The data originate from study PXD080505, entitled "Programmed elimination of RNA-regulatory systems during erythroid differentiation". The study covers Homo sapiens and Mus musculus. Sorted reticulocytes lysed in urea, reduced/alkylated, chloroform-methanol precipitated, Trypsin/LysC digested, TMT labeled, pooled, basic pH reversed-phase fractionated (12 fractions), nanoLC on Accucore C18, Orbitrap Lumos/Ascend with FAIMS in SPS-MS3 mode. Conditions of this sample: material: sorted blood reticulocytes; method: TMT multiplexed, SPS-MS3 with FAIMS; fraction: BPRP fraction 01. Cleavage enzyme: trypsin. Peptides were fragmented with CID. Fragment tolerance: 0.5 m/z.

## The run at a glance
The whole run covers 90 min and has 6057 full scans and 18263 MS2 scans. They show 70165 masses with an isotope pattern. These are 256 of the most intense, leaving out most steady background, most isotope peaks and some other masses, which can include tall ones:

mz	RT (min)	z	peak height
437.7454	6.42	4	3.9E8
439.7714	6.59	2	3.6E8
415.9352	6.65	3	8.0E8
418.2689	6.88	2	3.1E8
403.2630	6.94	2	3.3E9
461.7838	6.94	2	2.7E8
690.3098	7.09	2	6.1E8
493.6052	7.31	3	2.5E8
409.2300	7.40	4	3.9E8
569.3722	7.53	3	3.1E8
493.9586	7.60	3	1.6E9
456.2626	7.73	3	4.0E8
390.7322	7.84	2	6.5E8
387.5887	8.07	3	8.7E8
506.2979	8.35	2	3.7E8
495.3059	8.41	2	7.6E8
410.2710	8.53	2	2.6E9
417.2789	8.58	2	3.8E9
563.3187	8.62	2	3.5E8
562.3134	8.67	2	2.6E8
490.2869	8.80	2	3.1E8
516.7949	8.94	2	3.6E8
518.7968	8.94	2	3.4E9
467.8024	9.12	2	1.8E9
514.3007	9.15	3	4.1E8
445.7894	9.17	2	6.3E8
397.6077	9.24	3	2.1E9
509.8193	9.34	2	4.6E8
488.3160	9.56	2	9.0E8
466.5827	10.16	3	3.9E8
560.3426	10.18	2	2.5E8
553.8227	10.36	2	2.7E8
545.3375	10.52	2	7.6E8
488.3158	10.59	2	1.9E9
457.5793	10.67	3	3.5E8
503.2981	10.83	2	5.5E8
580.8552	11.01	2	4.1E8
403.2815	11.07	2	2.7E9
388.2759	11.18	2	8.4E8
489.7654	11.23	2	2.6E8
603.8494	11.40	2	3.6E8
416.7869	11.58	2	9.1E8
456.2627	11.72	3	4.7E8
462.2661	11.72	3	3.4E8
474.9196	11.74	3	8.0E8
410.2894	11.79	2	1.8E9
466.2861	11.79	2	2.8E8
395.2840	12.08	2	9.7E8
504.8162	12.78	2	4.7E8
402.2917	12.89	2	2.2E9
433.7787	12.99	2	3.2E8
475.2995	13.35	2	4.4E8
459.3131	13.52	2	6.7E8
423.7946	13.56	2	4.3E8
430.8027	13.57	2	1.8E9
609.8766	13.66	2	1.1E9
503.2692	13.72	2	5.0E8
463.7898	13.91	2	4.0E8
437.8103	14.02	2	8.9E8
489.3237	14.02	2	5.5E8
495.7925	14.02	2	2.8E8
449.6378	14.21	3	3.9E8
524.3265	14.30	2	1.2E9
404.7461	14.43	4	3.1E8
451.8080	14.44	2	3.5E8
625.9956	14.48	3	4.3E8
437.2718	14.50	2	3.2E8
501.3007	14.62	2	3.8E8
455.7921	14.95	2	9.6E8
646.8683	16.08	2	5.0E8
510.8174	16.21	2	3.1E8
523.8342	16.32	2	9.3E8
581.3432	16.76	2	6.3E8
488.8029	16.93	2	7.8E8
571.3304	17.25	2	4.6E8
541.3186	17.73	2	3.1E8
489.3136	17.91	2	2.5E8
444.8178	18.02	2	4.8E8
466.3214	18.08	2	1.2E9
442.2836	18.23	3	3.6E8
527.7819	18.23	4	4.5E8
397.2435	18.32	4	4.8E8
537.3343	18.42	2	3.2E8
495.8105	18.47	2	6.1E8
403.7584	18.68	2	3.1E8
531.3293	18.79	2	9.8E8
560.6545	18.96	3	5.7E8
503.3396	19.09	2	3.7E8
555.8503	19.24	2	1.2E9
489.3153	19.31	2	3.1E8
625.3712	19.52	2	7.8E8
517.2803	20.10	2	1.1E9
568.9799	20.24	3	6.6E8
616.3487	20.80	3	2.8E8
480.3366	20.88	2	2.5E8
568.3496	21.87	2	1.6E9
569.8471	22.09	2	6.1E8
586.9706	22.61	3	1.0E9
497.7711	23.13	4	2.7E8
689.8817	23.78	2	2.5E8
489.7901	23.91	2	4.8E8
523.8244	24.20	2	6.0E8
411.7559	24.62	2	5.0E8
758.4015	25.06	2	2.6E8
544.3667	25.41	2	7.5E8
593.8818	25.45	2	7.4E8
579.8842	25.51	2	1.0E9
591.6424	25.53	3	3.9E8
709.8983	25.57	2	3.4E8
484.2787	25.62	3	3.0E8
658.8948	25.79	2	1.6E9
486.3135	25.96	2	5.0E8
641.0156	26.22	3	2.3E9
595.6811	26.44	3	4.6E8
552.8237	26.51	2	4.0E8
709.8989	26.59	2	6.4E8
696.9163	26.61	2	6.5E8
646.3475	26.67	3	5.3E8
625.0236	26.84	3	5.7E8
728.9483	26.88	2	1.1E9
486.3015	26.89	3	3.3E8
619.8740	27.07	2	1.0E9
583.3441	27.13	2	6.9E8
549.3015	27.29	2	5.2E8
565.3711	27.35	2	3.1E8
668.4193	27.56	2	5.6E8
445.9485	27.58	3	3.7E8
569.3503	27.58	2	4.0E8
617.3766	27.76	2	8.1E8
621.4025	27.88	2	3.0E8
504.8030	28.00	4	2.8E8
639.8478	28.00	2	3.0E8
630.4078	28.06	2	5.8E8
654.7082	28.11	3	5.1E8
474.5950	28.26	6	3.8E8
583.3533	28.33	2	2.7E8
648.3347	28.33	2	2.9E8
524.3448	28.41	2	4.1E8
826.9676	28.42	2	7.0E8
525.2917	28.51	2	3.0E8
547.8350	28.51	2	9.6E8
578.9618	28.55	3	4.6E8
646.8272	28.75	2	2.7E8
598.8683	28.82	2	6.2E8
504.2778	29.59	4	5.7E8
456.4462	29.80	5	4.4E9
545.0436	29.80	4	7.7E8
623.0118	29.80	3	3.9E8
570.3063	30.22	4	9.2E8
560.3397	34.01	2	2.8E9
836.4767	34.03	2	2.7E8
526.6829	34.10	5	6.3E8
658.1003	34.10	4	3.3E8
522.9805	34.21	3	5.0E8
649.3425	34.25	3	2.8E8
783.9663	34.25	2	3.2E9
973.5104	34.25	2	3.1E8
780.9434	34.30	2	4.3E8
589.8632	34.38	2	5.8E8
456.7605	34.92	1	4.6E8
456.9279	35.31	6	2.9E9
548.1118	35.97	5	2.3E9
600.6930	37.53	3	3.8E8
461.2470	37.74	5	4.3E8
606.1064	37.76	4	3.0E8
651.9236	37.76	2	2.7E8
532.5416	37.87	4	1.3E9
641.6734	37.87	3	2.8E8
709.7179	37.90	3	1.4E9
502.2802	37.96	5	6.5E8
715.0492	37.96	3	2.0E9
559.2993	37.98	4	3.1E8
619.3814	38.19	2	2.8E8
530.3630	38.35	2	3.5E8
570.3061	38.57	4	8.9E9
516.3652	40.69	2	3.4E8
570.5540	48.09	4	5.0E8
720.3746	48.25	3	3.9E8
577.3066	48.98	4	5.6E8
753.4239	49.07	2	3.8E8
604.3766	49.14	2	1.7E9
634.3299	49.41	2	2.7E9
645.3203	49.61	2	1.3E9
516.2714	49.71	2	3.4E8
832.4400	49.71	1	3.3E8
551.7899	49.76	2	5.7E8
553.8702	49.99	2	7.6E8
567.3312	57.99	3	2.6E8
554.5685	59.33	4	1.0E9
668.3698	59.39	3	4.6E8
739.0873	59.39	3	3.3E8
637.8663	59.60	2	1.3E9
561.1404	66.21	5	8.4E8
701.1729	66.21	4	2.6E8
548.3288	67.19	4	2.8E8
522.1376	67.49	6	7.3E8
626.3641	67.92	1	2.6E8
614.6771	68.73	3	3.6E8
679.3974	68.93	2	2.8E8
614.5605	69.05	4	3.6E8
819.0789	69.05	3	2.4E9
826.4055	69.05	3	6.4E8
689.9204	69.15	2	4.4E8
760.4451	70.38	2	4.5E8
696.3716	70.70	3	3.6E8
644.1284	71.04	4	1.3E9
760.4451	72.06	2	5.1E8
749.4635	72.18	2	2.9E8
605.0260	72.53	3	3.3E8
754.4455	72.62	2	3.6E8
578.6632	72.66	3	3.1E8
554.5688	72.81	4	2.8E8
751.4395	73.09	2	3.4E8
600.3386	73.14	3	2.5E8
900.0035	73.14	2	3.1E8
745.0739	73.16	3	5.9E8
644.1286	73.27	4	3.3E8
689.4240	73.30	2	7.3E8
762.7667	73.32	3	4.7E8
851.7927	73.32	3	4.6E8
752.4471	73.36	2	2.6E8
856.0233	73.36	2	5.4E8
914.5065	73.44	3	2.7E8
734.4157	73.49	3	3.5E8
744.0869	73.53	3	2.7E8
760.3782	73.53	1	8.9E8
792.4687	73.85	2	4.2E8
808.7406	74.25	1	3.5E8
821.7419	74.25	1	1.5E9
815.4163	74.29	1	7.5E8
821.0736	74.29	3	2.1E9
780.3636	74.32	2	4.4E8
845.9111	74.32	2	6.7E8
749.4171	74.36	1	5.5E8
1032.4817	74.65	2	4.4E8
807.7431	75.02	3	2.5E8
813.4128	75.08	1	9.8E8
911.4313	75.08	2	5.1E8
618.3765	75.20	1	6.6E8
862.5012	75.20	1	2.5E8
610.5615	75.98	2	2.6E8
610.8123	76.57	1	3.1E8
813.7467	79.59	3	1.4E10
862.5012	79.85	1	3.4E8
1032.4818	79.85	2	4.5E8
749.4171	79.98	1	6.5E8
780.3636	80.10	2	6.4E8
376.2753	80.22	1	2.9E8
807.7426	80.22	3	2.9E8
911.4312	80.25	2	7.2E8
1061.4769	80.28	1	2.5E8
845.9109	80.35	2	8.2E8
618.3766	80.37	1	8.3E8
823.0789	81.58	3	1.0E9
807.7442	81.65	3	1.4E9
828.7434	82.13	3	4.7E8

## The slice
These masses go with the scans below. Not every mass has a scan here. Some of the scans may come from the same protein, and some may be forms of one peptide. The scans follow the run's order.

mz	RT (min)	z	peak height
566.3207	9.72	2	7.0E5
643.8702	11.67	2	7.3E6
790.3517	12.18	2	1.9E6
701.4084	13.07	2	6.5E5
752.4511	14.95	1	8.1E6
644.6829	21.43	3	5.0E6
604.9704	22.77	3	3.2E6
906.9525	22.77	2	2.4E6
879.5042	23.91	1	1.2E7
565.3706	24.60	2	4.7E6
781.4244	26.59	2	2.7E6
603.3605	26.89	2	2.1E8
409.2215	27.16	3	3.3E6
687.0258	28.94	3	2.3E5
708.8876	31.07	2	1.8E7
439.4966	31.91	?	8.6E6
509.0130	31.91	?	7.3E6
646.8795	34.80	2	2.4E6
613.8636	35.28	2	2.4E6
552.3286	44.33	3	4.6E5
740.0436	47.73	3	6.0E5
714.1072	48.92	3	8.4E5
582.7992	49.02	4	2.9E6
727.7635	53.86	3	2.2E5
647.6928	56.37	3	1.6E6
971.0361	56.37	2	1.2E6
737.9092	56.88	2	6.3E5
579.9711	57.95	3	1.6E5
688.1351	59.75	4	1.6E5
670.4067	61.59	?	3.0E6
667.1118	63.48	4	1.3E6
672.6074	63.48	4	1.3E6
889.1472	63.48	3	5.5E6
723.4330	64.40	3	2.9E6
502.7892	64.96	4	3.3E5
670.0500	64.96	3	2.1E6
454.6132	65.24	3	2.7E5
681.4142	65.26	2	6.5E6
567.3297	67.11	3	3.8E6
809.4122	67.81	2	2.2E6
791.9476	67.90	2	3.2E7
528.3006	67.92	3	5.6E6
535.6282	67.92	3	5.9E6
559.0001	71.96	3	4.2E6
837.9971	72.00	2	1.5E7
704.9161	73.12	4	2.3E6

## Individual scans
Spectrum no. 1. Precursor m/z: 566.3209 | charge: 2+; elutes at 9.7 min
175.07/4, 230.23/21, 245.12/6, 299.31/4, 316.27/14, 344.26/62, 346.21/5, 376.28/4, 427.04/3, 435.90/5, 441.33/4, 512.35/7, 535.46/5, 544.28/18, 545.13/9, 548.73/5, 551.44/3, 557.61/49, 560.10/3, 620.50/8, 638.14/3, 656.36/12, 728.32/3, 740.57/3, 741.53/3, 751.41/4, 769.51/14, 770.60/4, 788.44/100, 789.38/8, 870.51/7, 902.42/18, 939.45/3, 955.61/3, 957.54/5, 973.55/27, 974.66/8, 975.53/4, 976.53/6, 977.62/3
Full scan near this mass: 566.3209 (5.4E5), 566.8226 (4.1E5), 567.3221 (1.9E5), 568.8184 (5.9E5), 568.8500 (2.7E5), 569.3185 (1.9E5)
Putative peptide: [TMT6plex]-NPAGSITSR, probability 0.99
Assigned peaks: 175.07 = y1+, 620.50 = y6+, 788.44 = y8+, 344.26 = b1+, 441.33 = b2+, 512.35 = b3+, 656.36 = b5+, 769.51 = b6+, 870.51 = b7+, 957.54 = b8+, 245.12 = y2-NH3+, 551.44 = b4-H2O+, 751.41 = b6-H2O+, 939.45 = b8-H2O+, 316.27 = a1+, 741.53 = a6+, 557.61 = parent-H2O++, 770.60 = b6+ isotope, 789.38 = y8+ isotope

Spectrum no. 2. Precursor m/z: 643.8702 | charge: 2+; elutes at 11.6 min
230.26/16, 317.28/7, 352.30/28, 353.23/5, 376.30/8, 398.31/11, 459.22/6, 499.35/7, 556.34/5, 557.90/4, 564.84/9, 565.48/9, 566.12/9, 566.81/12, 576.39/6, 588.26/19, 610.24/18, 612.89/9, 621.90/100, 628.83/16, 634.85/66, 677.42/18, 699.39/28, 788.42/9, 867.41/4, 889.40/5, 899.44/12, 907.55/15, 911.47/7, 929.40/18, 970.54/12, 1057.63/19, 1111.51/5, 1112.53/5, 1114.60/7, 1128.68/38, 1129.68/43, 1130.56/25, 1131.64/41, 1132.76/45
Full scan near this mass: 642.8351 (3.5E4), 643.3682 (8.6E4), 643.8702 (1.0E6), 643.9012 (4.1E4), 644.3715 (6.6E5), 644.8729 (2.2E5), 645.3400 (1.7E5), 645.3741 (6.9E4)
Putative peptide: [TMT6plex]-SAAETVTK[TMT6plex] + a sodium ion in place of a proton (+21.982 Da) (site open), probability 0.90
Assigned peaks: 376.30 = y1+, 576.39 = y3+, 677.42 = y4+, 899.44 = y6+, 970.54 = y7+, 317.28 = b1+, 610.24 = b4+, 911.47 = b7+, 634.85 = parent-H2O++

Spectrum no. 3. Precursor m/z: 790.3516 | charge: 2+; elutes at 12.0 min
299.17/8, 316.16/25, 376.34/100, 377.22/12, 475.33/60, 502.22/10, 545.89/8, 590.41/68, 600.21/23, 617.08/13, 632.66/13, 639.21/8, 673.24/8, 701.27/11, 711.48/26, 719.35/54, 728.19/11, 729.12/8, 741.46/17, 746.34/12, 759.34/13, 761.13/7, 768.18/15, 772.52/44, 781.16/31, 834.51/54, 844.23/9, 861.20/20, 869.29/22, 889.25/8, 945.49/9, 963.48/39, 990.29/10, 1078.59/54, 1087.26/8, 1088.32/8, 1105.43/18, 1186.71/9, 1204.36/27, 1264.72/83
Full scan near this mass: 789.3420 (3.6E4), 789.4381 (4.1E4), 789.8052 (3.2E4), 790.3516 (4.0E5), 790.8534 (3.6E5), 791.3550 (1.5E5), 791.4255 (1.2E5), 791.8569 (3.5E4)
Putative peptide: WEGEDEDEDVK[TMT6plex], probability 0.99
Assigned peaks: 376.34 = y1+, 475.33 = y2+, 590.41 = y3+, 719.35 = y4+, 834.51 = y5+, 963.48 = y6+, 1078.59 = y7+, 1264.72 = y9+, 316.16 = b2+, 502.22 = b4+, 746.34 = b6+, 861.20 = b7+, 990.29 = b8+, 1105.43 = b9+, 1204.36 = b10+, 945.49 = y6-H2O+, 299.17 = b2-NH3+, 728.19 = b6-H2O+, 781.16 = parent-H2O++, 377.22 = y1+ isotope

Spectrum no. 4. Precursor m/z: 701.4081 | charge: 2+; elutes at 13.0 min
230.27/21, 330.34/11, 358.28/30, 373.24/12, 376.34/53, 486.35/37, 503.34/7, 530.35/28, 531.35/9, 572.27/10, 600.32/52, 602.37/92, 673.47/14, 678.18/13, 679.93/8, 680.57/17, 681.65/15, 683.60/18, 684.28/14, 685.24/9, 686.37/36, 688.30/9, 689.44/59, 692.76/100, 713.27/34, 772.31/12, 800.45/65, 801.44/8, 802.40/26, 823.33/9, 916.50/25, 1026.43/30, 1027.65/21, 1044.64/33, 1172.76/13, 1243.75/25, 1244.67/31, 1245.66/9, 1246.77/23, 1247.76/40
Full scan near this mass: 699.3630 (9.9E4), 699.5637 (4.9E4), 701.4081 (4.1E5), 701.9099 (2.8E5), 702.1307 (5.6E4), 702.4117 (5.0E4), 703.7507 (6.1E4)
Putative peptide: [TMT6plex]-QQNLSPEK[TMT6plex], probability 0.99
Assigned peaks: 376.34 = y1+, 602.37 = y3+, 689.44 = y4+, 802.40 = y5+, 916.50 = y6+, 1044.64 = y7+, 358.28 = b1+, 486.35 = b2+, 600.32 = b3+, 713.27 = b4+, 800.45 = b5+, 1026.43 = b7+, 330.34 = a1+, 572.27 = a3+, 692.76 = parent-H2O++, 801.44 = b5+ isotope

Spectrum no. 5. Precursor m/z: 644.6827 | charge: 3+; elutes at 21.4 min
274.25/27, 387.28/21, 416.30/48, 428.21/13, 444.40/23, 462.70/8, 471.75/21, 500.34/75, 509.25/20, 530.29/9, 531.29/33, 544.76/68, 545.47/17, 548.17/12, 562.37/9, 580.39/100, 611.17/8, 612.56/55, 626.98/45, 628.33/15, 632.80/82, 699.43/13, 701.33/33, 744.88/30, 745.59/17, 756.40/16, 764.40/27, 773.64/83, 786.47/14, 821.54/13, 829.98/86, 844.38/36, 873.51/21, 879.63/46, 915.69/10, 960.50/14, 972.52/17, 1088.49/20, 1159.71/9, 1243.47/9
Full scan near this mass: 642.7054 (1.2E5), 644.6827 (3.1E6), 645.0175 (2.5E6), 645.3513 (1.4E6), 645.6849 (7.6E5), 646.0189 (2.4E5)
Putative peptide: [TMT6plex]-SVPVSSSSGAAQNSGIVR, probability 0.99
Assigned peaks: 274.25 = y2+, 387.28 = y3+, 444.40 = y4+, 531.29 = y5+, 844.38 = y8+, 915.69 = y9+, 972.52 = y10+, 530.29 = y11++, 416.30 = b2+, 612.56 = b4+, 699.43 = b5+, 786.47 = b6+, 873.51 = b7+, 960.50 = b8+, 509.25 = b9++, 1088.49 = b10+, 544.76 = b10++, 1159.71 = b11+, 580.39 = b11++, 701.33 = b13++, 744.88 = b14++, 829.98 = b16++, 879.63 = b17++, 628.33 = y6-NH3+, 756.40 = y7-NH3+, 500.34 = b9-H2O++, 764.40 = b15-H2O++, 773.64 = b15++ or y7+

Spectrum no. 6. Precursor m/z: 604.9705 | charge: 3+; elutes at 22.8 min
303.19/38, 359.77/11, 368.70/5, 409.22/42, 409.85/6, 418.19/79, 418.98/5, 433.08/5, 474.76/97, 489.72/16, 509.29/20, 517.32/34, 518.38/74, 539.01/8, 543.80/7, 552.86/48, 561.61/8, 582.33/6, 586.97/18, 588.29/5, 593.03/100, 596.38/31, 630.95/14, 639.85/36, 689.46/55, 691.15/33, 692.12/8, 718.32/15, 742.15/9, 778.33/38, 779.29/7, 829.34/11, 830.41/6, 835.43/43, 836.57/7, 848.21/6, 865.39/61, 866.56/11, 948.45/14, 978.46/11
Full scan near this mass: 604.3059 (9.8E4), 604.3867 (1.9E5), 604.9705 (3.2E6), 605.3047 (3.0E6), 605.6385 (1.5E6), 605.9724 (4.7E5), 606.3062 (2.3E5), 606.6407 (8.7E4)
Putative peptide: [TMT6plex]-SGSGMSVISSSSVDQR, probability 0.99
Assigned peaks: 303.19 = y2+, 418.19 = y3+, 517.32 = y4+, 691.15 = y6+, 778.33 = y7+, 865.39 = y8+, 978.46 = y9+, 489.72 = y9++, 368.70 = b6++, 835.43 = b7+, 948.45 = b8+, 474.76 = b8++, 518.38 = b9++, 561.61 = b10++, 718.32 = b6-H2O+, 509.29 = b9-H2O++, 552.86 = b10-H2O++, 596.38 = b11-H2O++, 689.46 = b13-H2O++, 692.12 = y6+ isotope, 779.29 = y7+ isotope, 836.57 = b7+ isotope, 866.56 = y8+ isotope

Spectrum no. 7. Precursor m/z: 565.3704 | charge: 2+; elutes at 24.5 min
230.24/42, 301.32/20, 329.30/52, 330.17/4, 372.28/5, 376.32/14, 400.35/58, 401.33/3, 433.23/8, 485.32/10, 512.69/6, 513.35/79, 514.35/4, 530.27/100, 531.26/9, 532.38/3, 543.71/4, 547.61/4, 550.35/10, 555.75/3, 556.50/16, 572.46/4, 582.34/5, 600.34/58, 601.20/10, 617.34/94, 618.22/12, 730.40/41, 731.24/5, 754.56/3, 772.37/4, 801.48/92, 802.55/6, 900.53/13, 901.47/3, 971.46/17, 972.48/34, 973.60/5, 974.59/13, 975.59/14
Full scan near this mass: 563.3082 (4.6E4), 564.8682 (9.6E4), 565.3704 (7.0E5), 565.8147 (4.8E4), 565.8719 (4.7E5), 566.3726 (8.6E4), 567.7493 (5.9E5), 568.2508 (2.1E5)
Putative peptide: [TMT6plex]-VAISPGK[TMT6plex], probability 0.99
Assigned peaks: 376.32 = y1+, 433.23 = y2+, 530.27 = y3+, 617.34 = y4+, 730.40 = y5+, 801.48 = y6+, 329.30 = b1+, 400.35 = b2+, 513.35 = b3+, 600.34 = b4+, 754.56 = b6+, 582.34 = b4-H2O+, 301.32 = a1+, 372.28 = a2+, 485.32 = a3+, 572.46 = a4+, 556.50 = parent-H2O++, 514.35 = b3+ isotope, 531.26 = y3+ isotope, 601.20 = b4+ isotope, 618.22 = y4+ isotope, 731.24 = y5+ isotope, 802.55 = y6+ isotope

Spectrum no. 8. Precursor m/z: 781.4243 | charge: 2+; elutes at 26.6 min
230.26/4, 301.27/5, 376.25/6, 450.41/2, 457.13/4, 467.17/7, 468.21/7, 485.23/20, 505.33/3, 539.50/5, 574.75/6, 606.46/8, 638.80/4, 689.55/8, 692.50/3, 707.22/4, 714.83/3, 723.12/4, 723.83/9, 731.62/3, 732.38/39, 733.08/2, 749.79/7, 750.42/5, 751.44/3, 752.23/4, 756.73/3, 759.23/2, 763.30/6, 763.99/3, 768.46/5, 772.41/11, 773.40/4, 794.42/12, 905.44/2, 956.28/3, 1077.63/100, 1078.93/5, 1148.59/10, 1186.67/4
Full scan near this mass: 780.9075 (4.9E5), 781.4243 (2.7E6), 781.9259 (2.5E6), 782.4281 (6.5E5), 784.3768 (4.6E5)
Putative peptide: LATQAPWSTTEK[TMT6plex], probability 0.99
Assigned peaks: 376.25 = y1+, 505.33 = y2+, 606.46 = y3+, 794.42 = y5+, 1077.63 = y7+, 539.50 = y7++, 1148.59 = y8+, 574.75 = y8++, 638.80 = y9++, 485.23 = b5+, 768.46 = b7+, 1186.67 = b11+, 467.17 = b5-H2O+, 468.21 = b5-NH3+, 750.42 = b7-H2O+, 772.41 = parent-H2O++

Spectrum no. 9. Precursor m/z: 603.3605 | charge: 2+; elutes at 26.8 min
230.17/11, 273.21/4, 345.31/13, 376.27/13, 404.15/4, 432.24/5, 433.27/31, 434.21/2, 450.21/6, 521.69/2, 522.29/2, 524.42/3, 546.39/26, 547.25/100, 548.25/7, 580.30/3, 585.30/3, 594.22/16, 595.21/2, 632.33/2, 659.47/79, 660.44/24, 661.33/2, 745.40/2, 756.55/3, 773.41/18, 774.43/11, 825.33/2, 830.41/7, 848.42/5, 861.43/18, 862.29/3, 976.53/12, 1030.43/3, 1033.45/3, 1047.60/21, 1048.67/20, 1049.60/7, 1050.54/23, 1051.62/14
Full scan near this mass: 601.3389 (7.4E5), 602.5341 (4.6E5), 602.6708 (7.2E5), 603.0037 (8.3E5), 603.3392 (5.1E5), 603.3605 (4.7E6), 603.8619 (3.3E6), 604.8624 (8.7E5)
Putative peptide: [TMT6plex]-DSDILGK[TMT6plex], probability 0.99
Assigned peaks: 376.27 = y1+, 433.27 = y2+, 546.39 = y3+, 659.47 = y4+, 861.43 = y6+, 345.31 = b1+, 432.24 = b2+, 547.25 = b3+, 773.41 = b5+, 830.41 = b6+, 756.55 = y5-H2O+, 404.15 = a2+, 632.33 = a4+, 745.40 = a5+, 594.22 = parent-H2O++, 434.21 = y2+ isotope, 548.25 = b3+ isotope, 660.44 = y4+ isotope, 862.29 = y6+ isotope

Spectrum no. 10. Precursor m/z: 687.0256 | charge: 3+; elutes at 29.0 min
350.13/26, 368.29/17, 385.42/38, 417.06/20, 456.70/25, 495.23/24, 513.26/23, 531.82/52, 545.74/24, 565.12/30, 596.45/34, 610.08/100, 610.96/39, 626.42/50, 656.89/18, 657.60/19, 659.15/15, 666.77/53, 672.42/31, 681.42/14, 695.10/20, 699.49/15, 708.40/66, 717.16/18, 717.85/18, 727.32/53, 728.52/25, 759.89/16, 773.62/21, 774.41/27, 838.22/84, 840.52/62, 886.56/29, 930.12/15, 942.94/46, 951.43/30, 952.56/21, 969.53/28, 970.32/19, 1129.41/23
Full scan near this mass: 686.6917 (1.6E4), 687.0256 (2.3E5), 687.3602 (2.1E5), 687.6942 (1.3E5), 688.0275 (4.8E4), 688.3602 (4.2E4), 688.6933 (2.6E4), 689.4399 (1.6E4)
Putative peptide: [TMT6plex]-RSPEAC[Carbamidomethyl]C[Carbamidomethyl]ELTLQPLR, probability 0.99
Assigned peaks: 385.42 = y3+, 513.26 = y4+, 626.42 = y5+, 727.32 = y6+, 840.52 = y7+, 969.53 = y8+, 1129.41 = y9+, 565.12 = y9++, 699.49 = b4+, 350.13 = b4++, 545.74 = b7++, 610.08 = b8++, 666.77 = b9++, 717.16 = b10++, 838.22 = b12++, 886.56 = b13++, 942.94 = b14++, 368.29 = y3-NH3+, 495.23 = y4-H2O+, 708.40 = b10-H2O++

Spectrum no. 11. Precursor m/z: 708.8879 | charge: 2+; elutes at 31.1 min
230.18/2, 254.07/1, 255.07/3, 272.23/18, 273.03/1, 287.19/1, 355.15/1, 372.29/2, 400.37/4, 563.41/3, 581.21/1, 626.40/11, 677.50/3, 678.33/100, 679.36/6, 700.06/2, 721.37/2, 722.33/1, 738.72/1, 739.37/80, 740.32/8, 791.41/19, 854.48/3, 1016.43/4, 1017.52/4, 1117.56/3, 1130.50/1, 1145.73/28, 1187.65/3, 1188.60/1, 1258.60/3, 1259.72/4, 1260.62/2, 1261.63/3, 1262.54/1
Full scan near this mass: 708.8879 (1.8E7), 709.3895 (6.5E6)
Putative peptide: [TMT6plex]-GLYDLPQEPR, probability 0.99
Assigned peaks: 272.23 = y2+, 626.40 = y5+, 739.37 = y6+, 854.48 = y7+, 1017.52 = y8+, 287.19 = b1+, 400.37 = b2+, 563.41 = b3+, 678.33 = b4+, 791.41 = b5+, 1016.43 = b7+, 1145.73 = b8+, 255.07 = y2-NH3+, 721.37 = y6-H2O+, 372.29 = a2+, 1117.56 = a8+, 679.36 = b4+ isotope, 722.33 = y6-H2O+ isotope, 740.32 = y6+ isotope

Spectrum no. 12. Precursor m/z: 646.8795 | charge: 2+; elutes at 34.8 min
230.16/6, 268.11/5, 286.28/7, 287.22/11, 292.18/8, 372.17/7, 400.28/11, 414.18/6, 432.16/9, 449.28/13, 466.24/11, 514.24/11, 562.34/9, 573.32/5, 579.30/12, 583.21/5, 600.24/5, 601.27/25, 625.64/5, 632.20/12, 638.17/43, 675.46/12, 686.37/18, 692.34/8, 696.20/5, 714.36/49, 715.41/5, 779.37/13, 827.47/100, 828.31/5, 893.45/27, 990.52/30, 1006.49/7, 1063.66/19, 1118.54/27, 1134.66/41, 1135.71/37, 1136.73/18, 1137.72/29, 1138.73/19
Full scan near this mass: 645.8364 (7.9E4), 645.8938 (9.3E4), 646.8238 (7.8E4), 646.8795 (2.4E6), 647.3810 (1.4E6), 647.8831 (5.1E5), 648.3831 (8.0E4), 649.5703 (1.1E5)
Putative peptide: [TMT6plex]-GINSILYQR, probability 0.99
Assigned peaks: 466.24 = y3+, 579.30 = y4+, 692.34 = y5+, 779.37 = y6+, 893.45 = y7+, 1006.49 = y8+, 287.22 = b1+, 400.28 = b2+, 514.24 = b3+, 601.27 = b4+, 714.36 = b5+, 827.47 = b6+, 990.52 = b7+, 1118.54 = b8+, 562.34 = y4-NH3+, 583.21 = b4-H2O+, 372.17 = a2+, 573.32 = a4+, 686.37 = a5+, 638.17 = parent-H2O++, 715.41 = b5+ isotope, 828.31 = b6+ isotope

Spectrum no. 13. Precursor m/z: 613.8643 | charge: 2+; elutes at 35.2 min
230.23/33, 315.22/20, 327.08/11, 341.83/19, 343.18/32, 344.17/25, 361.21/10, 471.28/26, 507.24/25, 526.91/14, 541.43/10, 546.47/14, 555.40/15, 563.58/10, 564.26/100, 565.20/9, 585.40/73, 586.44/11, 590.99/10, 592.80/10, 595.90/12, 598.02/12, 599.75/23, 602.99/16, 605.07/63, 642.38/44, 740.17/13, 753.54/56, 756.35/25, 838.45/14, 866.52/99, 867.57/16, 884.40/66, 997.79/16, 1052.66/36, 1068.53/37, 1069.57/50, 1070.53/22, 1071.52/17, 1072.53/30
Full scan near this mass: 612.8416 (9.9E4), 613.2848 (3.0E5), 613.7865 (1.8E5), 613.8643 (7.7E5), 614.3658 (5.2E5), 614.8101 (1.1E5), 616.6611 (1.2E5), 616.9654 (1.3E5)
Putative peptide: [TMT6plex]-IQNPALWR, probability 0.99
Assigned peaks: 361.21 = y2+, 642.38 = y5+, 756.35 = y6+, 884.40 = y7+, 343.18 = b1+, 471.28 = b2+, 585.40 = b3+, 753.54 = b5+, 866.52 = b6+, 1052.66 = b7+, 315.22 = a1+, 605.07 = parent-H2O++, 586.44 = b3+ isotope, 867.57 = b6+ isotope

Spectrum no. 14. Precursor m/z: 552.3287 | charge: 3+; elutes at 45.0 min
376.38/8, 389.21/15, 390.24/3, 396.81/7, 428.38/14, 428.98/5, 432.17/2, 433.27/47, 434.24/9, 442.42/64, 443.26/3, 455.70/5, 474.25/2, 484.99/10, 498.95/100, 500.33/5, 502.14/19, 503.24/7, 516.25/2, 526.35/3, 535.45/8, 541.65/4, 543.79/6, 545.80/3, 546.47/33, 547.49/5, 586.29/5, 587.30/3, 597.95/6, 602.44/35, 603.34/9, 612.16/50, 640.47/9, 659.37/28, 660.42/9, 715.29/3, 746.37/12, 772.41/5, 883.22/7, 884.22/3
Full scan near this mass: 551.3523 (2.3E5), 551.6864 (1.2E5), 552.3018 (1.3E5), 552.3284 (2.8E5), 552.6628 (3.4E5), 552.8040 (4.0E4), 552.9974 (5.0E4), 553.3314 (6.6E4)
Putative peptide: [TMT6plex]-GLGEC[Carbamidomethyl]HLLLGK[TMT6plex], probability 0.99
Assigned peaks: 376.38 = y1+, 433.27 = y2+, 659.37 = y4+, 772.41 = y5+, 535.45 = y7++, 586.29 = b4+, 746.37 = b5+, 442.42 = b6++, 498.95 = b7++, 612.16 = b9++, 640.47 = b10++, 434.24 = y2+ isotope, 660.42 = y4+ isotope

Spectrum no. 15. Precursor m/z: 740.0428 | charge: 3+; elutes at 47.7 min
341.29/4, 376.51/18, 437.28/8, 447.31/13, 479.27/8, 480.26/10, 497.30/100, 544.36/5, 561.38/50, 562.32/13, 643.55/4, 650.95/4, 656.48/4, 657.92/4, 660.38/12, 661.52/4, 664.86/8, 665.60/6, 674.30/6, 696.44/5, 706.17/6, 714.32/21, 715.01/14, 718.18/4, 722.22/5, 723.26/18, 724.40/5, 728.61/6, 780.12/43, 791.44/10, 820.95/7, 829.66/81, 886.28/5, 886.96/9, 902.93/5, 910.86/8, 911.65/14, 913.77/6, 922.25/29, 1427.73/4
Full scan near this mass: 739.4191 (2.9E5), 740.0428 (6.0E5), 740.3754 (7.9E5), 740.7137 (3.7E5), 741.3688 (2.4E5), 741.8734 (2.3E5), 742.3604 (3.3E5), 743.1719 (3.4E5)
Putative peptide: DPNAYPQEHLYVMVNAK[TMT6plex], probability 0.99
Assigned peaks: 447.31 = y2+, 561.38 = y3+, 660.38 = y4+, 791.44 = y5+, 910.86 = y13++, 664.86 = b11++, 1427.73 = b12+, 714.32 = b12++, 780.12 = b13++, 886.28 = b15++, 922.25 = b16++, 829.66 = y12++ or b14++, 562.32 = y3+ isotope, 661.52 = y4+ isotope

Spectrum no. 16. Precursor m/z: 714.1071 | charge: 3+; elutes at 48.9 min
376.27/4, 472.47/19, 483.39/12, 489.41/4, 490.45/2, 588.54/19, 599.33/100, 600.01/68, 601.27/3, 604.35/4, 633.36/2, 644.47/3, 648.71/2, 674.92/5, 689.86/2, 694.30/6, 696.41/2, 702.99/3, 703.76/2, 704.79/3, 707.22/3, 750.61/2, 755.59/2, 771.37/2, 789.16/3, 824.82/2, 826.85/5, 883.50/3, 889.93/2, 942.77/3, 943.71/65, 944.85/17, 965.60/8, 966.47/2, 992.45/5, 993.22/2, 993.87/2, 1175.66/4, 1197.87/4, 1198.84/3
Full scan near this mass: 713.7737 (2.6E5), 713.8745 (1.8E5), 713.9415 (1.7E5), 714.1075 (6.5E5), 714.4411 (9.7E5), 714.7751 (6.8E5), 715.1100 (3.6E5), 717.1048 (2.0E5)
Putative peptide: [TMT6plex]-LK[TMT6plex]QDPPIIHELK[TMT6plex] with a sodium ion in place of a proton (+21.982 Da) (unlocalised), probability 0.35
Assigned peaks: 376.27 = y1+, 489.41 = y2+, 755.59 = y4+, 1175.66 = y8+, 588.54 = y8++, 600.01 = y11+++, 965.60 = b4+, 483.39 = b4++, 472.47 = y2-NH3+, 966.47 = b4+ isotope

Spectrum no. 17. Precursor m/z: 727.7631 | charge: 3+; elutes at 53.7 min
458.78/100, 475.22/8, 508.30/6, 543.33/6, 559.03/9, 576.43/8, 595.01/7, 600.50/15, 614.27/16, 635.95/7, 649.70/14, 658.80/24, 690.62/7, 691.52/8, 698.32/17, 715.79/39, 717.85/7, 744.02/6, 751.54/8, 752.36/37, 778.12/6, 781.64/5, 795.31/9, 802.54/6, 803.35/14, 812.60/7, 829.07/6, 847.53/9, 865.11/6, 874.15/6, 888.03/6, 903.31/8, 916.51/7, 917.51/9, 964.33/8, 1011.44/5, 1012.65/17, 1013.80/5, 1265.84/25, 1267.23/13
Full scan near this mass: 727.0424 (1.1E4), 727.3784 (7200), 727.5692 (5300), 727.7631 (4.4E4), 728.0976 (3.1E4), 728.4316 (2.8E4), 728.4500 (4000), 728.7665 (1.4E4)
Putative peptide: [TMT6plex]-K[TMT6plex]ITN[Deamidated]SLTVLC[Carbamidomethyl]SEK[TMT6plex], probability 0.95
Assigned peaks: 752.36 = y4+, 964.33 = y6+, 1265.84 = y9+, 916.51 = b4+, 458.78 = b4++, 559.03 = b6++, 658.80 = b8++, 715.79 = b9++, 795.31 = b10++, 847.53 = y5-H2O+, 600.50 = b7-H2O++

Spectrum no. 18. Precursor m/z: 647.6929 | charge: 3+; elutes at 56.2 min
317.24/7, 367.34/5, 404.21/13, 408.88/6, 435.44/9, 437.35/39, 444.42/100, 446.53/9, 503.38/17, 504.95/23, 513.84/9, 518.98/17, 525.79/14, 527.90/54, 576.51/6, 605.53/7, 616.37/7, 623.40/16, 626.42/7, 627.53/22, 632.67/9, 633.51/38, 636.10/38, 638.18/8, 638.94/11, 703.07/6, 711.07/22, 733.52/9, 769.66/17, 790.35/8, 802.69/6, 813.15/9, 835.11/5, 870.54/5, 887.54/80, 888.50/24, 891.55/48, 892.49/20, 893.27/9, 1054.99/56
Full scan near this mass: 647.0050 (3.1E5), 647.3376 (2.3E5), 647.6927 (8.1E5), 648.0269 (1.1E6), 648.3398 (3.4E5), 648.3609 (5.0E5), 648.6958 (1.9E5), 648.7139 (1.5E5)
Putative peptide: [TMT6plex]-IVYQTGYPSSIVSAAR, probability 0.99
Assigned peaks: 317.24 = y3+, 404.21 = y4+, 503.38 = y5+, 616.37 = y6+, 887.54 = y9+, 444.42 = y9++, 525.79 = y10++, 605.53 = b3+, 733.52 = b4+, 367.34 = b4++, 891.55 = b6+, 446.53 = b6++, 527.90 = b7++, 576.51 = b8++, 769.66 = b12++, 813.15 = b13++, 870.54 = y9-NH3+, 435.44 = y9-H2O++, 711.07 = b11-H2O++, 888.50 = y9+ isotope, 892.49 = b6+ isotope

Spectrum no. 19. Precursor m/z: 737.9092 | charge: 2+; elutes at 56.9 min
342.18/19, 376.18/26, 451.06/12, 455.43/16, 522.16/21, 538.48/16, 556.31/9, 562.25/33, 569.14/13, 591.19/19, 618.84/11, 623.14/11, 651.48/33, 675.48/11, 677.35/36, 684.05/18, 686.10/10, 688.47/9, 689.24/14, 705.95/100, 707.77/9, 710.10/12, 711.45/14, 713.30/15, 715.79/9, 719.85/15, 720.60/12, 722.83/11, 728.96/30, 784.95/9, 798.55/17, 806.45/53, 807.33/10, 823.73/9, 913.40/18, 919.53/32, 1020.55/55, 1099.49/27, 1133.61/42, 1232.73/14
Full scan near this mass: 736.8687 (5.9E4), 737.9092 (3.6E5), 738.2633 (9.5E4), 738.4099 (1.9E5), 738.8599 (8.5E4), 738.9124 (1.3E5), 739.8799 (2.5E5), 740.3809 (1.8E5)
Putative peptide: NQVLTLEDWK[TMT6plex], probability 0.99
Assigned peaks: 376.18 = y1+, 562.25 = y2+, 677.35 = y3+, 806.45 = y4+, 919.53 = y5+, 1020.55 = y6+, 1133.61 = y7+, 1232.73 = y8+, 342.18 = b3+, 556.31 = b5+, 798.55 = b7+, 913.40 = b8+, 1099.49 = b9+, 728.96 = parent-H2O++, 807.33 = y4+ isotope

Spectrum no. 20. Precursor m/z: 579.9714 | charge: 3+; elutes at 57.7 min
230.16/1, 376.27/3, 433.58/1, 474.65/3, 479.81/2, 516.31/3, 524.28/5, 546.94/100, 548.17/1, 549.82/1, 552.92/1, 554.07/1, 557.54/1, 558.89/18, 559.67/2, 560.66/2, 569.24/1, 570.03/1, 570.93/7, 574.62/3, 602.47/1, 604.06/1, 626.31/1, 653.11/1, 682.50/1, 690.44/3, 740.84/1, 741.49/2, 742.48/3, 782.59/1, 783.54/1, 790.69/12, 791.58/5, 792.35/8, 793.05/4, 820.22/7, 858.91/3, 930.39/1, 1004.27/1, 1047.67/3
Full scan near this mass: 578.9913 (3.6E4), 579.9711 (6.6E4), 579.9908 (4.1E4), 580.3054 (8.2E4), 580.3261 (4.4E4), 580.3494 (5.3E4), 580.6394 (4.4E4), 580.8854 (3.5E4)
Putative peptide: no peptide assigned

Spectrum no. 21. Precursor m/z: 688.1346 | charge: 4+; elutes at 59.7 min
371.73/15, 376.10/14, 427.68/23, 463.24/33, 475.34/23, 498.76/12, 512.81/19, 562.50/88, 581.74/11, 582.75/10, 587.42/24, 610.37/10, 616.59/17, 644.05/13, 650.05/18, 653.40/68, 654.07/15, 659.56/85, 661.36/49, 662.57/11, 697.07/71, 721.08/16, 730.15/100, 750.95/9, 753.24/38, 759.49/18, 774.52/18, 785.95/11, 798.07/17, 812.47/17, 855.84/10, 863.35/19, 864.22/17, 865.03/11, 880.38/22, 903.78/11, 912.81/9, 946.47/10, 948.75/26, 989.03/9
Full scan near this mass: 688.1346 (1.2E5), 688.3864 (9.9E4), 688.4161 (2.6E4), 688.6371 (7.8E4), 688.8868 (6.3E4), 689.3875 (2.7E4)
Putative peptide: [TMT6plex]-QFVHLAVHAENFHSEIVSVK[TMT6plex], probability 0.99
Assigned peaks: 376.10 = y1+, 475.34 = y2+, 562.50 = y3+, 661.36 = y4+, 774.52 = y5+, 759.49 = y11++, 863.35 = y13++, 948.75 = y15++, 427.68 = b5++, 463.24 = b6++, 512.81 = b7++, 880.38 = b13++, 659.56 = b15+++, 697.07 = b16+++, 587.42 = b3-NH3+ or b13+++

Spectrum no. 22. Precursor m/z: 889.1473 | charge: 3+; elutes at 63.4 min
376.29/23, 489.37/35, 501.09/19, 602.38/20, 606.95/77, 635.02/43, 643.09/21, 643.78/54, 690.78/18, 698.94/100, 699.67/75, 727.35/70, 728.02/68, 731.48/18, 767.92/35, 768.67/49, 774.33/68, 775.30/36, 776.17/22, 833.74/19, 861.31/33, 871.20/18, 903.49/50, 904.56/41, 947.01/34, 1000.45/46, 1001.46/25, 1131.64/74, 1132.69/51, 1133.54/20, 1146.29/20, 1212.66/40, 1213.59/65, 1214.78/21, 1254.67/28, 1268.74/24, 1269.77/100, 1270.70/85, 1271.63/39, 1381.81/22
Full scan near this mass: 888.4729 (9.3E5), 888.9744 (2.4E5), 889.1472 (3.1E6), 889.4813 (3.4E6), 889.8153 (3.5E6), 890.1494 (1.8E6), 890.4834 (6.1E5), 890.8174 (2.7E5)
Putative peptide: [TMT6plex]-GSTSPDLLMHQGPPDTAEIIK[TMT6plex], probability 0.99
Assigned peaks: 376.29 = y1+, 489.37 = y2+, 602.38 = y3+, 731.48 = y4+, 903.49 = y6+, 1212.66 = y9+, 606.95 = y9++, 1269.77 = y10+, 699.67 = y11++, 767.92 = y12++, 833.74 = y13++, 947.01 = y15++, 774.33 = b6+, 1000.45 = b8+, 1131.64 = b9+, 1268.74 = b10+, 635.02 = b10++, 698.94 = b11++, 727.35 = b12++, 775.30 = b6+ isotope, 1001.46 = b8+ isotope, 1132.69 = b9+ isotope, 1270.70 = y10+ isotope

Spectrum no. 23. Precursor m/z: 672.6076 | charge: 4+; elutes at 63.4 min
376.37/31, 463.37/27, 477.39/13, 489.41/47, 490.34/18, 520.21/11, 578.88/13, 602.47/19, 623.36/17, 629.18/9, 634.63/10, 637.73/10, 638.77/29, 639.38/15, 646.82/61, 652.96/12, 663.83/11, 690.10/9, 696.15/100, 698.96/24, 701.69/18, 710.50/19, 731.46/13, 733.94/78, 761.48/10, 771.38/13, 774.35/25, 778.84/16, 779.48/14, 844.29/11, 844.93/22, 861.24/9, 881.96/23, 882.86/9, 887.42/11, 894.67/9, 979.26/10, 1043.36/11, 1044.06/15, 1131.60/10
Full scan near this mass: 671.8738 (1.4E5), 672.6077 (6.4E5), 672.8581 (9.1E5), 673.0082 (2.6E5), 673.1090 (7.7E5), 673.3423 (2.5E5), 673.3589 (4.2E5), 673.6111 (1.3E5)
Putative peptide: no peptide assigned

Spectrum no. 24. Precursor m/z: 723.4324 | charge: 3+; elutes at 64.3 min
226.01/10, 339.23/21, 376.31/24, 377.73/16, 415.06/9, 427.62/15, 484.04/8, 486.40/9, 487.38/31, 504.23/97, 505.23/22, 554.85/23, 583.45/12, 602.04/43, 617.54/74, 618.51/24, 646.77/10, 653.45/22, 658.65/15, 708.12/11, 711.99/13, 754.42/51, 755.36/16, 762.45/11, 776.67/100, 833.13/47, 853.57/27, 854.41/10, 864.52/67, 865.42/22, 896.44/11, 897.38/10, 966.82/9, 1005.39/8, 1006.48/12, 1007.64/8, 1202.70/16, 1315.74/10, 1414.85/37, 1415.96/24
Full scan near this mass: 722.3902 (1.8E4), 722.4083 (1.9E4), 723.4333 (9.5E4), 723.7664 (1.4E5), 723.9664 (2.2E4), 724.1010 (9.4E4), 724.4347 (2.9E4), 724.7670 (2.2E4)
Putative peptide: [Acetyl]-STFEK[TMT6plex]PQIIVHIQK[TMT6plex], probability 0.99
Assigned peaks: 376.31 = y1+, 504.23 = y2+, 617.54 = y3+, 754.42 = y4+, 377.73 = y4++, 853.57 = y5+, 427.62 = y5++, 966.82 = y6+, 484.04 = y6++, 554.85 = y10+++, 896.44 = y11++, 646.77 = y12+++, 864.52 = b5+, 1202.70 = b8+, 602.04 = b8++, 1315.74 = b9+, 658.65 = b9++, 1414.85 = b10+, 708.12 = b10++, 776.67 = b11++, 833.13 = b12++, 486.40 = y2-H2O+, 487.38 = y2-NH3+, 505.23 = y2+ isotope, 618.51 = y3+ isotope, 755.36 = y4+ isotope, 854.41 = y5+ isotope, 865.42 = b5+ isotope, 1415.96 = b10+ isotope

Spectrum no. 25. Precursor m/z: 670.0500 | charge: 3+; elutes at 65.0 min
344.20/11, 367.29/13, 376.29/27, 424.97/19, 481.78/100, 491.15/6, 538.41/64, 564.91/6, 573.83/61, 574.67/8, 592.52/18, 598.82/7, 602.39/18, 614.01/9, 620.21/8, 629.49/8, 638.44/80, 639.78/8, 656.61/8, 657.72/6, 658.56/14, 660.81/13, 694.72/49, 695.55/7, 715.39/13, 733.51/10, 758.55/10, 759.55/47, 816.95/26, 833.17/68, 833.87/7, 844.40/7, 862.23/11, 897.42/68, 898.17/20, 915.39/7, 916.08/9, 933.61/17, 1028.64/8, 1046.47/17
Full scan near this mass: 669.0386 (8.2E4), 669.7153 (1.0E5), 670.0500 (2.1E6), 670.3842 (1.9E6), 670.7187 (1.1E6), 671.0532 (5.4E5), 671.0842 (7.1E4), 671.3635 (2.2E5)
Putative peptide: TLEFELEALNDK[TMT6plex]K[TMT6plex], probability 0.99
Assigned peaks: 376.29 = y1+, 733.51 = y2+, 424.97 = y3++, 481.78 = y4++, 538.41 = y5++, 573.83 = y6++, 694.72 = y8++, 759.55 = y9++, 833.17 = y10++, 897.42 = y11++, 598.82 = y11+++, 344.20 = b3+, 491.15 = b4+, 620.21 = b5+, 862.23 = b7+, 933.61 = b8+, 1046.47 = b9+, 816.95 = b12++, 564.91 = y6-H2O++, 602.39 = b5-H2O+, 844.40 = b7-H2O+, 915.39 = b8-H2O+, 367.29 = b6++ or y2++, 638.44 = y7++ or b11++, 715.39 = b6-H2O+ or y2-H2O+

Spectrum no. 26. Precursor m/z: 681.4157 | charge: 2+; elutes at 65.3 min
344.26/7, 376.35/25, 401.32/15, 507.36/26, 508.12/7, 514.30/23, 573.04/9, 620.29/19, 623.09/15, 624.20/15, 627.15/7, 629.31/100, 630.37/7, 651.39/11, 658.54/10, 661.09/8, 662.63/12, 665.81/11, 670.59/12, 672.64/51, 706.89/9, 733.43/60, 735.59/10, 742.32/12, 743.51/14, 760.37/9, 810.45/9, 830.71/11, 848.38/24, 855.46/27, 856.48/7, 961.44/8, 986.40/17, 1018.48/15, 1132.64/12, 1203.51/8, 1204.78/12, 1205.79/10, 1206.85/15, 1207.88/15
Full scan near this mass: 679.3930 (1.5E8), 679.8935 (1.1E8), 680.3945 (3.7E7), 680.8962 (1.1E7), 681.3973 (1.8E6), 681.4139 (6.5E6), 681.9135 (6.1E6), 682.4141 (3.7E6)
Putative peptide: [TMT6plex]-NGIDLLMK[TMT6plex], probability 0.99
Assigned peaks: 376.35 = y1+, 507.36 = y2+, 620.29 = y3+, 733.43 = y4+, 848.38 = y5+, 961.44 = y6+, 1018.48 = y7+, 344.26 = b1+, 401.32 = b2+, 514.30 = b3+, 629.31 = b4+, 742.32 = b5+, 855.46 = b6+, 986.40 = b7+, 672.64 = parent-H2O++, 630.37 = b4+ isotope, 856.48 = b6+ isotope

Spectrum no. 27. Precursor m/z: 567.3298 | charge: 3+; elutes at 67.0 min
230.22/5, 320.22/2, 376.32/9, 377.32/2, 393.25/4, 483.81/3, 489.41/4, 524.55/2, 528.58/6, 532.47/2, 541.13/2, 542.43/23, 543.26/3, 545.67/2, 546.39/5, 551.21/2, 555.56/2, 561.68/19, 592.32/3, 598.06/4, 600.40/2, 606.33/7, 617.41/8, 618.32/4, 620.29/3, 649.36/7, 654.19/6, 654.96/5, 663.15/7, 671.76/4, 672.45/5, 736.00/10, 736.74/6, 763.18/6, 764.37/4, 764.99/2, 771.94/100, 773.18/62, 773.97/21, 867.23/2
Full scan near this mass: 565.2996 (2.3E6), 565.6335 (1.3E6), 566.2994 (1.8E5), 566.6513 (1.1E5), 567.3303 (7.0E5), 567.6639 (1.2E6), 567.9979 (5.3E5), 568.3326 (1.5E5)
Putative peptide: [TMT6plex]-YLNNVVEQLK[TMT6plex] with a sodium ion in place of a proton (+21.982 Da); the site is not settled, probability 0.40
Assigned peaks: 376.32 = y1+, 489.41 = y2+, 617.41 = y3+, 483.81 = y6++, 541.13 = y7++, 393.25 = b1+, 620.29 = b3+, 542.43 = b7++, 606.33 = b8++, 600.40 = y3-NH3+, 592.32 = a3+, 561.68 = parent-H2O+++, 377.32 = y1+ isotope, 618.32 = y3+ isotope

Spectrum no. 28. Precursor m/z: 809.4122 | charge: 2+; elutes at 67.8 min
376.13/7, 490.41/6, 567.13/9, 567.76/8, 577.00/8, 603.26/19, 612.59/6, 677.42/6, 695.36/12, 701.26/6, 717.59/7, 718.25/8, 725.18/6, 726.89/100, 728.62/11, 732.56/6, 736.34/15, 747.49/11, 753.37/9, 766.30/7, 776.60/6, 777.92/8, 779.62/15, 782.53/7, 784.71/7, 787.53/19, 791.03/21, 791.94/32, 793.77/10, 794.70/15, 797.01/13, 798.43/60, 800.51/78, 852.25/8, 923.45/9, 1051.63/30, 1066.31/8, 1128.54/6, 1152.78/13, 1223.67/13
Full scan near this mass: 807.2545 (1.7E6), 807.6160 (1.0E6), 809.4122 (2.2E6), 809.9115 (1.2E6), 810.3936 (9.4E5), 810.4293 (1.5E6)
Putative peptide: [TMT6plex]-FISGSMAGATAQTF, probability 0.99
Assigned peaks: 567.13 = y5+, 695.36 = y7+, 766.30 = y8+, 1128.54 = y12+, 490.41 = b2+, 852.25 = b6+, 923.45 = b7+, 1051.63 = b9+, 1152.78 = b10+, 1223.67 = b11+, 677.42 = y7-H2O+, 800.51 = parent-H2O++

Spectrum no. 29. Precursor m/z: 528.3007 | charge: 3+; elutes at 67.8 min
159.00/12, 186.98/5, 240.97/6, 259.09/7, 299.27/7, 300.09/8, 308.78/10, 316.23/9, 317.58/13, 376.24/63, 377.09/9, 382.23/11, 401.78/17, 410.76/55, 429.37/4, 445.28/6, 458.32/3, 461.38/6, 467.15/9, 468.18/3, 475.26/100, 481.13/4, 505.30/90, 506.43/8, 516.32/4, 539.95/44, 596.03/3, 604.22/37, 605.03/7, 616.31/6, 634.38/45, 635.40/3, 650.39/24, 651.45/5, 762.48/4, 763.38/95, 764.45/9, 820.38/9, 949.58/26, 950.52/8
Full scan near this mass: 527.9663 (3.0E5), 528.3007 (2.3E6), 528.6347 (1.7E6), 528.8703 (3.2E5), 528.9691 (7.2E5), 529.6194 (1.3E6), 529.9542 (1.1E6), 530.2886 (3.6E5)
Putative peptide: [TMT6plex]-FSSVLWEEK[TMT6plex], probability 0.99
Assigned peaks: 376.24 = y1+, 505.30 = y2+, 634.38 = y3+, 317.58 = y3++, 820.38 = y4+, 410.76 = y4++, 467.15 = y5++, 650.39 = b4+, 763.38 = b5+, 382.23 = b5++, 949.58 = b6+, 475.26 = b6++, 539.95 = b7++, 616.31 = y3-H2O+, 401.78 = y4-H2O++, 458.32 = y5-H2O++, 604.22 = b8++ or y8++, 159.00 = Imm-W, 377.09 = y1+ isotope, 506.43 = y2+ isotope, 635.40 = y3+ isotope, 651.45 = b4+ isotope, 764.45 = b5+ isotope, 950.52 = b6+ isotope

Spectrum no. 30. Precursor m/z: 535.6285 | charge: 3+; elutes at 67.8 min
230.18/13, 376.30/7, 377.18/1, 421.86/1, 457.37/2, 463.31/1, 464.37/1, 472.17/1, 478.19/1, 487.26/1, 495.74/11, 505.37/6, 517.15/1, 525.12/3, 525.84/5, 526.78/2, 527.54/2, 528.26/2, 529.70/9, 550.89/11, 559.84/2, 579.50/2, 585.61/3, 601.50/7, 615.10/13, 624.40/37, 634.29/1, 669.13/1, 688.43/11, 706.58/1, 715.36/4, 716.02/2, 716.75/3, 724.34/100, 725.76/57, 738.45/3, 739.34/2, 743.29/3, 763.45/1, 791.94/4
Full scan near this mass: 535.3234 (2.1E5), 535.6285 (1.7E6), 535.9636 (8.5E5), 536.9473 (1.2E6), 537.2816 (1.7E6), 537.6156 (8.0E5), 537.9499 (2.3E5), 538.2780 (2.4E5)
Putative peptide: [TMT6plex]-FSSVLWEEK[TMT6plex] with a sodium ion in place of a proton (+21.982 Da); the site is not settled, probability 0.40
Assigned peaks: 376.30 = y1+, 505.37 = y2+, 615.10 = y8++, 550.89 = b7++, 529.70 = parent-H2O+++

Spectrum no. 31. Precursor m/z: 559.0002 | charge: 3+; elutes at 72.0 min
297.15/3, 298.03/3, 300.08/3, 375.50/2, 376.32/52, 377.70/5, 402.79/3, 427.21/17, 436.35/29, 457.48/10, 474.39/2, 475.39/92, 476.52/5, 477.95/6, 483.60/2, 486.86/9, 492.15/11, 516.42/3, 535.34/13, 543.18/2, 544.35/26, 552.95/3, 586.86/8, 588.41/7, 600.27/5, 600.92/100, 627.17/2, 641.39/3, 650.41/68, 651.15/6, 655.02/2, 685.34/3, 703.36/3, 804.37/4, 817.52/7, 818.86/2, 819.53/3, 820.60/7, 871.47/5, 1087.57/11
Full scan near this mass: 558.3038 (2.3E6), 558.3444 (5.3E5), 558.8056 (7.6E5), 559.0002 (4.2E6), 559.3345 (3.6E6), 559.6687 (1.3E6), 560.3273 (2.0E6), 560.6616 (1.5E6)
Putative peptide: [TMT6plex]-NLPMSVTDIVK[TMT6plex], probability 0.99
Assigned peaks: 376.32 = y1+, 475.39 = y2+, 588.41 = y3+, 703.36 = y4+, 804.37 = y5+, 402.79 = y5++, 685.34 = b4+, 871.47 = b6+, 436.35 = b6++, 1087.57 = b8+, 544.35 = b8++, 600.92 = b9++, 650.41 = b10++, 377.70 = b5-H2O++, 427.21 = b6-H2O++, 477.95 = b7-H2O++, 535.34 = b8-H2O++, 641.39 = b10-H2O++, 457.48 = b2+ or y2-H2O+, 486.86 = b7++ or y7-H2O++, 476.52 = y2+ isotope

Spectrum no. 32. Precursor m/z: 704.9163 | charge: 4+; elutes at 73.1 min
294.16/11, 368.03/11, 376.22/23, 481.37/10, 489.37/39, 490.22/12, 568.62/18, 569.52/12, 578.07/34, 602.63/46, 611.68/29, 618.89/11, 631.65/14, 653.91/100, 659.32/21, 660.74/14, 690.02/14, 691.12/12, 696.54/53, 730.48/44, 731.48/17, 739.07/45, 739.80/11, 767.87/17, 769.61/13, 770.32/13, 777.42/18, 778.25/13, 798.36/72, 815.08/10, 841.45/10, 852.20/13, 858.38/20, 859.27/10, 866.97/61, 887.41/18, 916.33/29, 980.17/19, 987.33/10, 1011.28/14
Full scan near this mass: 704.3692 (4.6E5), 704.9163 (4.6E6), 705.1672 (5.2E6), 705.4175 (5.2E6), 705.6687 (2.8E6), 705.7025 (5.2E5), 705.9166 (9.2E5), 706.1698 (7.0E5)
Putative peptide: [TMT6plex]-K[TMT6plex]PLYWDLYGHVQQQLLK[TMT6plex], probability 0.99
Assigned peaks: 376.22 = y1+, 489.37 = y2+, 602.63 = y3+, 730.48 = y4+, 294.16 = b1++, 798.36 = b9++, 866.97 = b10++, 578.07 = b10+++, 916.33 = b11++, 980.17 = b12++, 653.91 = b12+++, 696.54 = b13+++, 739.07 = b14+++, 769.61 = b8++ or a3+, 490.22 = y2+ isotope, 731.48 = y4+ isotope

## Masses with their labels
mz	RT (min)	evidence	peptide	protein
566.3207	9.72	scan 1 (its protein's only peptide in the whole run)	[TMT6plex]-NPAGSITSR	Tap1 (rests on one peptide)
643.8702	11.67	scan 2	[TMT6plex]-SAAETVTK[TMT6plex] with a sodium ion in place of a proton (+21.982 Da); the site is not settled	Hspe1
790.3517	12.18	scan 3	WEGEDEDEDVK[TMT6plex]	Eif3j1 (or a close relative)
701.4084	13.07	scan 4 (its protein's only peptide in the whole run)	[TMT6plex]-QQNLSPEK[TMT6plex]	Narf (rests on one peptide)
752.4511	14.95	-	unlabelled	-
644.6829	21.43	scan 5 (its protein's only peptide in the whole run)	[TMT6plex]-SVPVSSSSGAAQNSGIVR	Nedd1 (rests on one peptide)
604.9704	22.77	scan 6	[TMT6plex]-SGSGMSVISSSSVDQR	Itsn1
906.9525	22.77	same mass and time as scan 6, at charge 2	[TMT6plex]-SGSGMSVISSSSVDQR	Itsn1
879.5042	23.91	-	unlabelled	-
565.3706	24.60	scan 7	[TMT6plex]-VAISPGK[TMT6plex]	Parp14
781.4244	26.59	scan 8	LATQAPWSTTEK[TMT6plex]	Itsn1
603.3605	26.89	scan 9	[TMT6plex]-DSDILGK[TMT6plex]	Hspe1
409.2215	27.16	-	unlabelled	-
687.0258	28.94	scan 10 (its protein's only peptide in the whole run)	[TMT6plex]-RSPEAC[Carbamidomethyl]C[Carbamidomethyl]ELTLQPLR	Urod (rests on one peptide)
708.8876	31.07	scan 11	[TMT6plex]-GLYDLPQEPR	Dok1
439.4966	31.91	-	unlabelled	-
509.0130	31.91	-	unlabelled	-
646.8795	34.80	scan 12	[TMT6plex]-GINSILYQR	Mad2l1
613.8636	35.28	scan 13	[TMT6plex]-IQNPALWR	Parp14
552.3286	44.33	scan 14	[TMT6plex]-GLGEC[Carbamidomethyl]HLLLGK[TMT6plex]	Skic3
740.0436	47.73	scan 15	DPNAYPQEHLYVMVNAK[TMT6plex]	Clns1a
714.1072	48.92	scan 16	[TMT6plex]-LK[TMT6plex]QDPPIIHELK[TMT6plex] + a sodium ion in place of a proton (+21.982 Da) (site open) (only a guess)	Dnajb4, if the peptide is right
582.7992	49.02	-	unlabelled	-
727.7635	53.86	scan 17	[TMT6plex]-K[TMT6plex]ITN[Deamidated]SLTVLC[Carbamidomethyl]SEK[TMT6plex]	Eif3j1 (or a close relative)
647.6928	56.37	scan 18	[TMT6plex]-IVYQTGYPSSIVSAAR	Skic3
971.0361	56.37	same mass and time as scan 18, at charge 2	[TMT6plex]-IVYQTGYPSSIVSAAR	Skic3
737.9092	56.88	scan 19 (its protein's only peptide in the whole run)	NQVLTLEDWK[TMT6plex]	Tpmt (rests on one peptide)
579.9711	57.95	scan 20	unlabelled	-
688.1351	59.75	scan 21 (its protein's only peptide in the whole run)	[TMT6plex]-QFVHLAVHAENFHSEIVSVK[TMT6plex]	Tbc1d24 (rests on one peptide)
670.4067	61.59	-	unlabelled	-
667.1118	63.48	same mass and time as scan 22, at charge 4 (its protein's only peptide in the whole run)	[TMT6plex]-GSTSPDLLMHQGPPDTAEIIK[TMT6plex]	Kgd4 (rests on one peptide)
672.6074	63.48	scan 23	unlabelled	-
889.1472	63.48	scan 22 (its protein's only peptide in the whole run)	[TMT6plex]-GSTSPDLLMHQGPPDTAEIIK[TMT6plex]	Kgd4 (rests on one peptide)
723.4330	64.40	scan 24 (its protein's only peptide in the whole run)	[Acetyl]-STFEK[TMT6plex]PQIIVHIQK[TMT6plex]	Dnaaf10 (rests on one peptide)
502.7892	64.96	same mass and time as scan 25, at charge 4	TLEFELEALNDK[TMT6plex]K[TMT6plex]	Itsn1
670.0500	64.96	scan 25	TLEFELEALNDK[TMT6plex]K[TMT6plex]	Itsn1
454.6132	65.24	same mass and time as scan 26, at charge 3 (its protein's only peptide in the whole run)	[TMT6plex]-NGIDLLMK[TMT6plex]	Arpc5l (rests on one peptide)
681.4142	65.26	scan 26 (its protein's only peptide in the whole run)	[TMT6plex]-NGIDLLMK[TMT6plex]	Arpc5l (rests on one peptide)
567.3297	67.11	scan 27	[TMT6plex]-YLNNVVEQLK[TMT6plex] plus a sodium ion in place of a proton (+21.982 Da), site not determined (only a guess)	Mad2l1, if the peptide is right
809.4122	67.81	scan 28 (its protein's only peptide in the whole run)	[TMT6plex]-FISGSMAGATAQTF	Slc25a24 (rests on one peptide)
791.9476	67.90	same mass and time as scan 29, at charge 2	[TMT6plex]-FSSVLWEEK[TMT6plex]	Dhrs4
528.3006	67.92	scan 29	[TMT6plex]-FSSVLWEEK[TMT6plex]	Dhrs4
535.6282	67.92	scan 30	[TMT6plex]-FSSVLWEEK[TMT6plex] and a sodium ion in place of a proton (+21.982 Da), position not fixed by the fragments (only a guess)	Dhrs4, if the peptide is right
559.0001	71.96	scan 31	[TMT6plex]-NLPMSVTDIVK[TMT6plex]	Dnajb4
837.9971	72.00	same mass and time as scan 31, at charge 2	[TMT6plex]-NLPMSVTDIVK[TMT6plex]	Dnajb4
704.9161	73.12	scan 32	[TMT6plex]-K[TMT6plex]PLYWDLYGHVQQQLLK[TMT6plex]	Dok1

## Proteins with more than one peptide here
- Scans 2 and 9: 2 peptides of 10 kDa heat shock protein, mitochondrial (Hspe1, Q64433). These scans cover residues 21-28 and 93-99 of its 102 residues.
- Scans 3 and 17: 2 peptides of Eukaryotic translation initiation factor 3 subunit J-A (Eif3j1, Q3UGC7). These scans cover residues 42-52 and 201-213 of its 261 residues. Each could also come from a close relative.
- Scans 6, 8 and 25: 3 peptides of Intersectin-1 (Itsn1, Q9Z0R4). These scans cover residues 313-328, 476-488 and 716-727 of its 1714 residues.
- Scans 7 and 13: 2 peptides of Protein mono-ADP-ribosyltransferase PARP14 (Parp14, Q2EMV9). These scans cover residues 469-475 and 1667-1674 of its 1817 residues.
- Scans 11 and 32: 2 peptides of Docking protein 1 (Dok1, P97465). These scans cover residues 333-349 and 374-383 of its 482 residues.
- Scans 14 and 18: 2 peptides of Superkiller complex protein 3 (Skic3, F8VPK0). These scans cover residues 671-681 and 1507-1522 of its 1563 residues.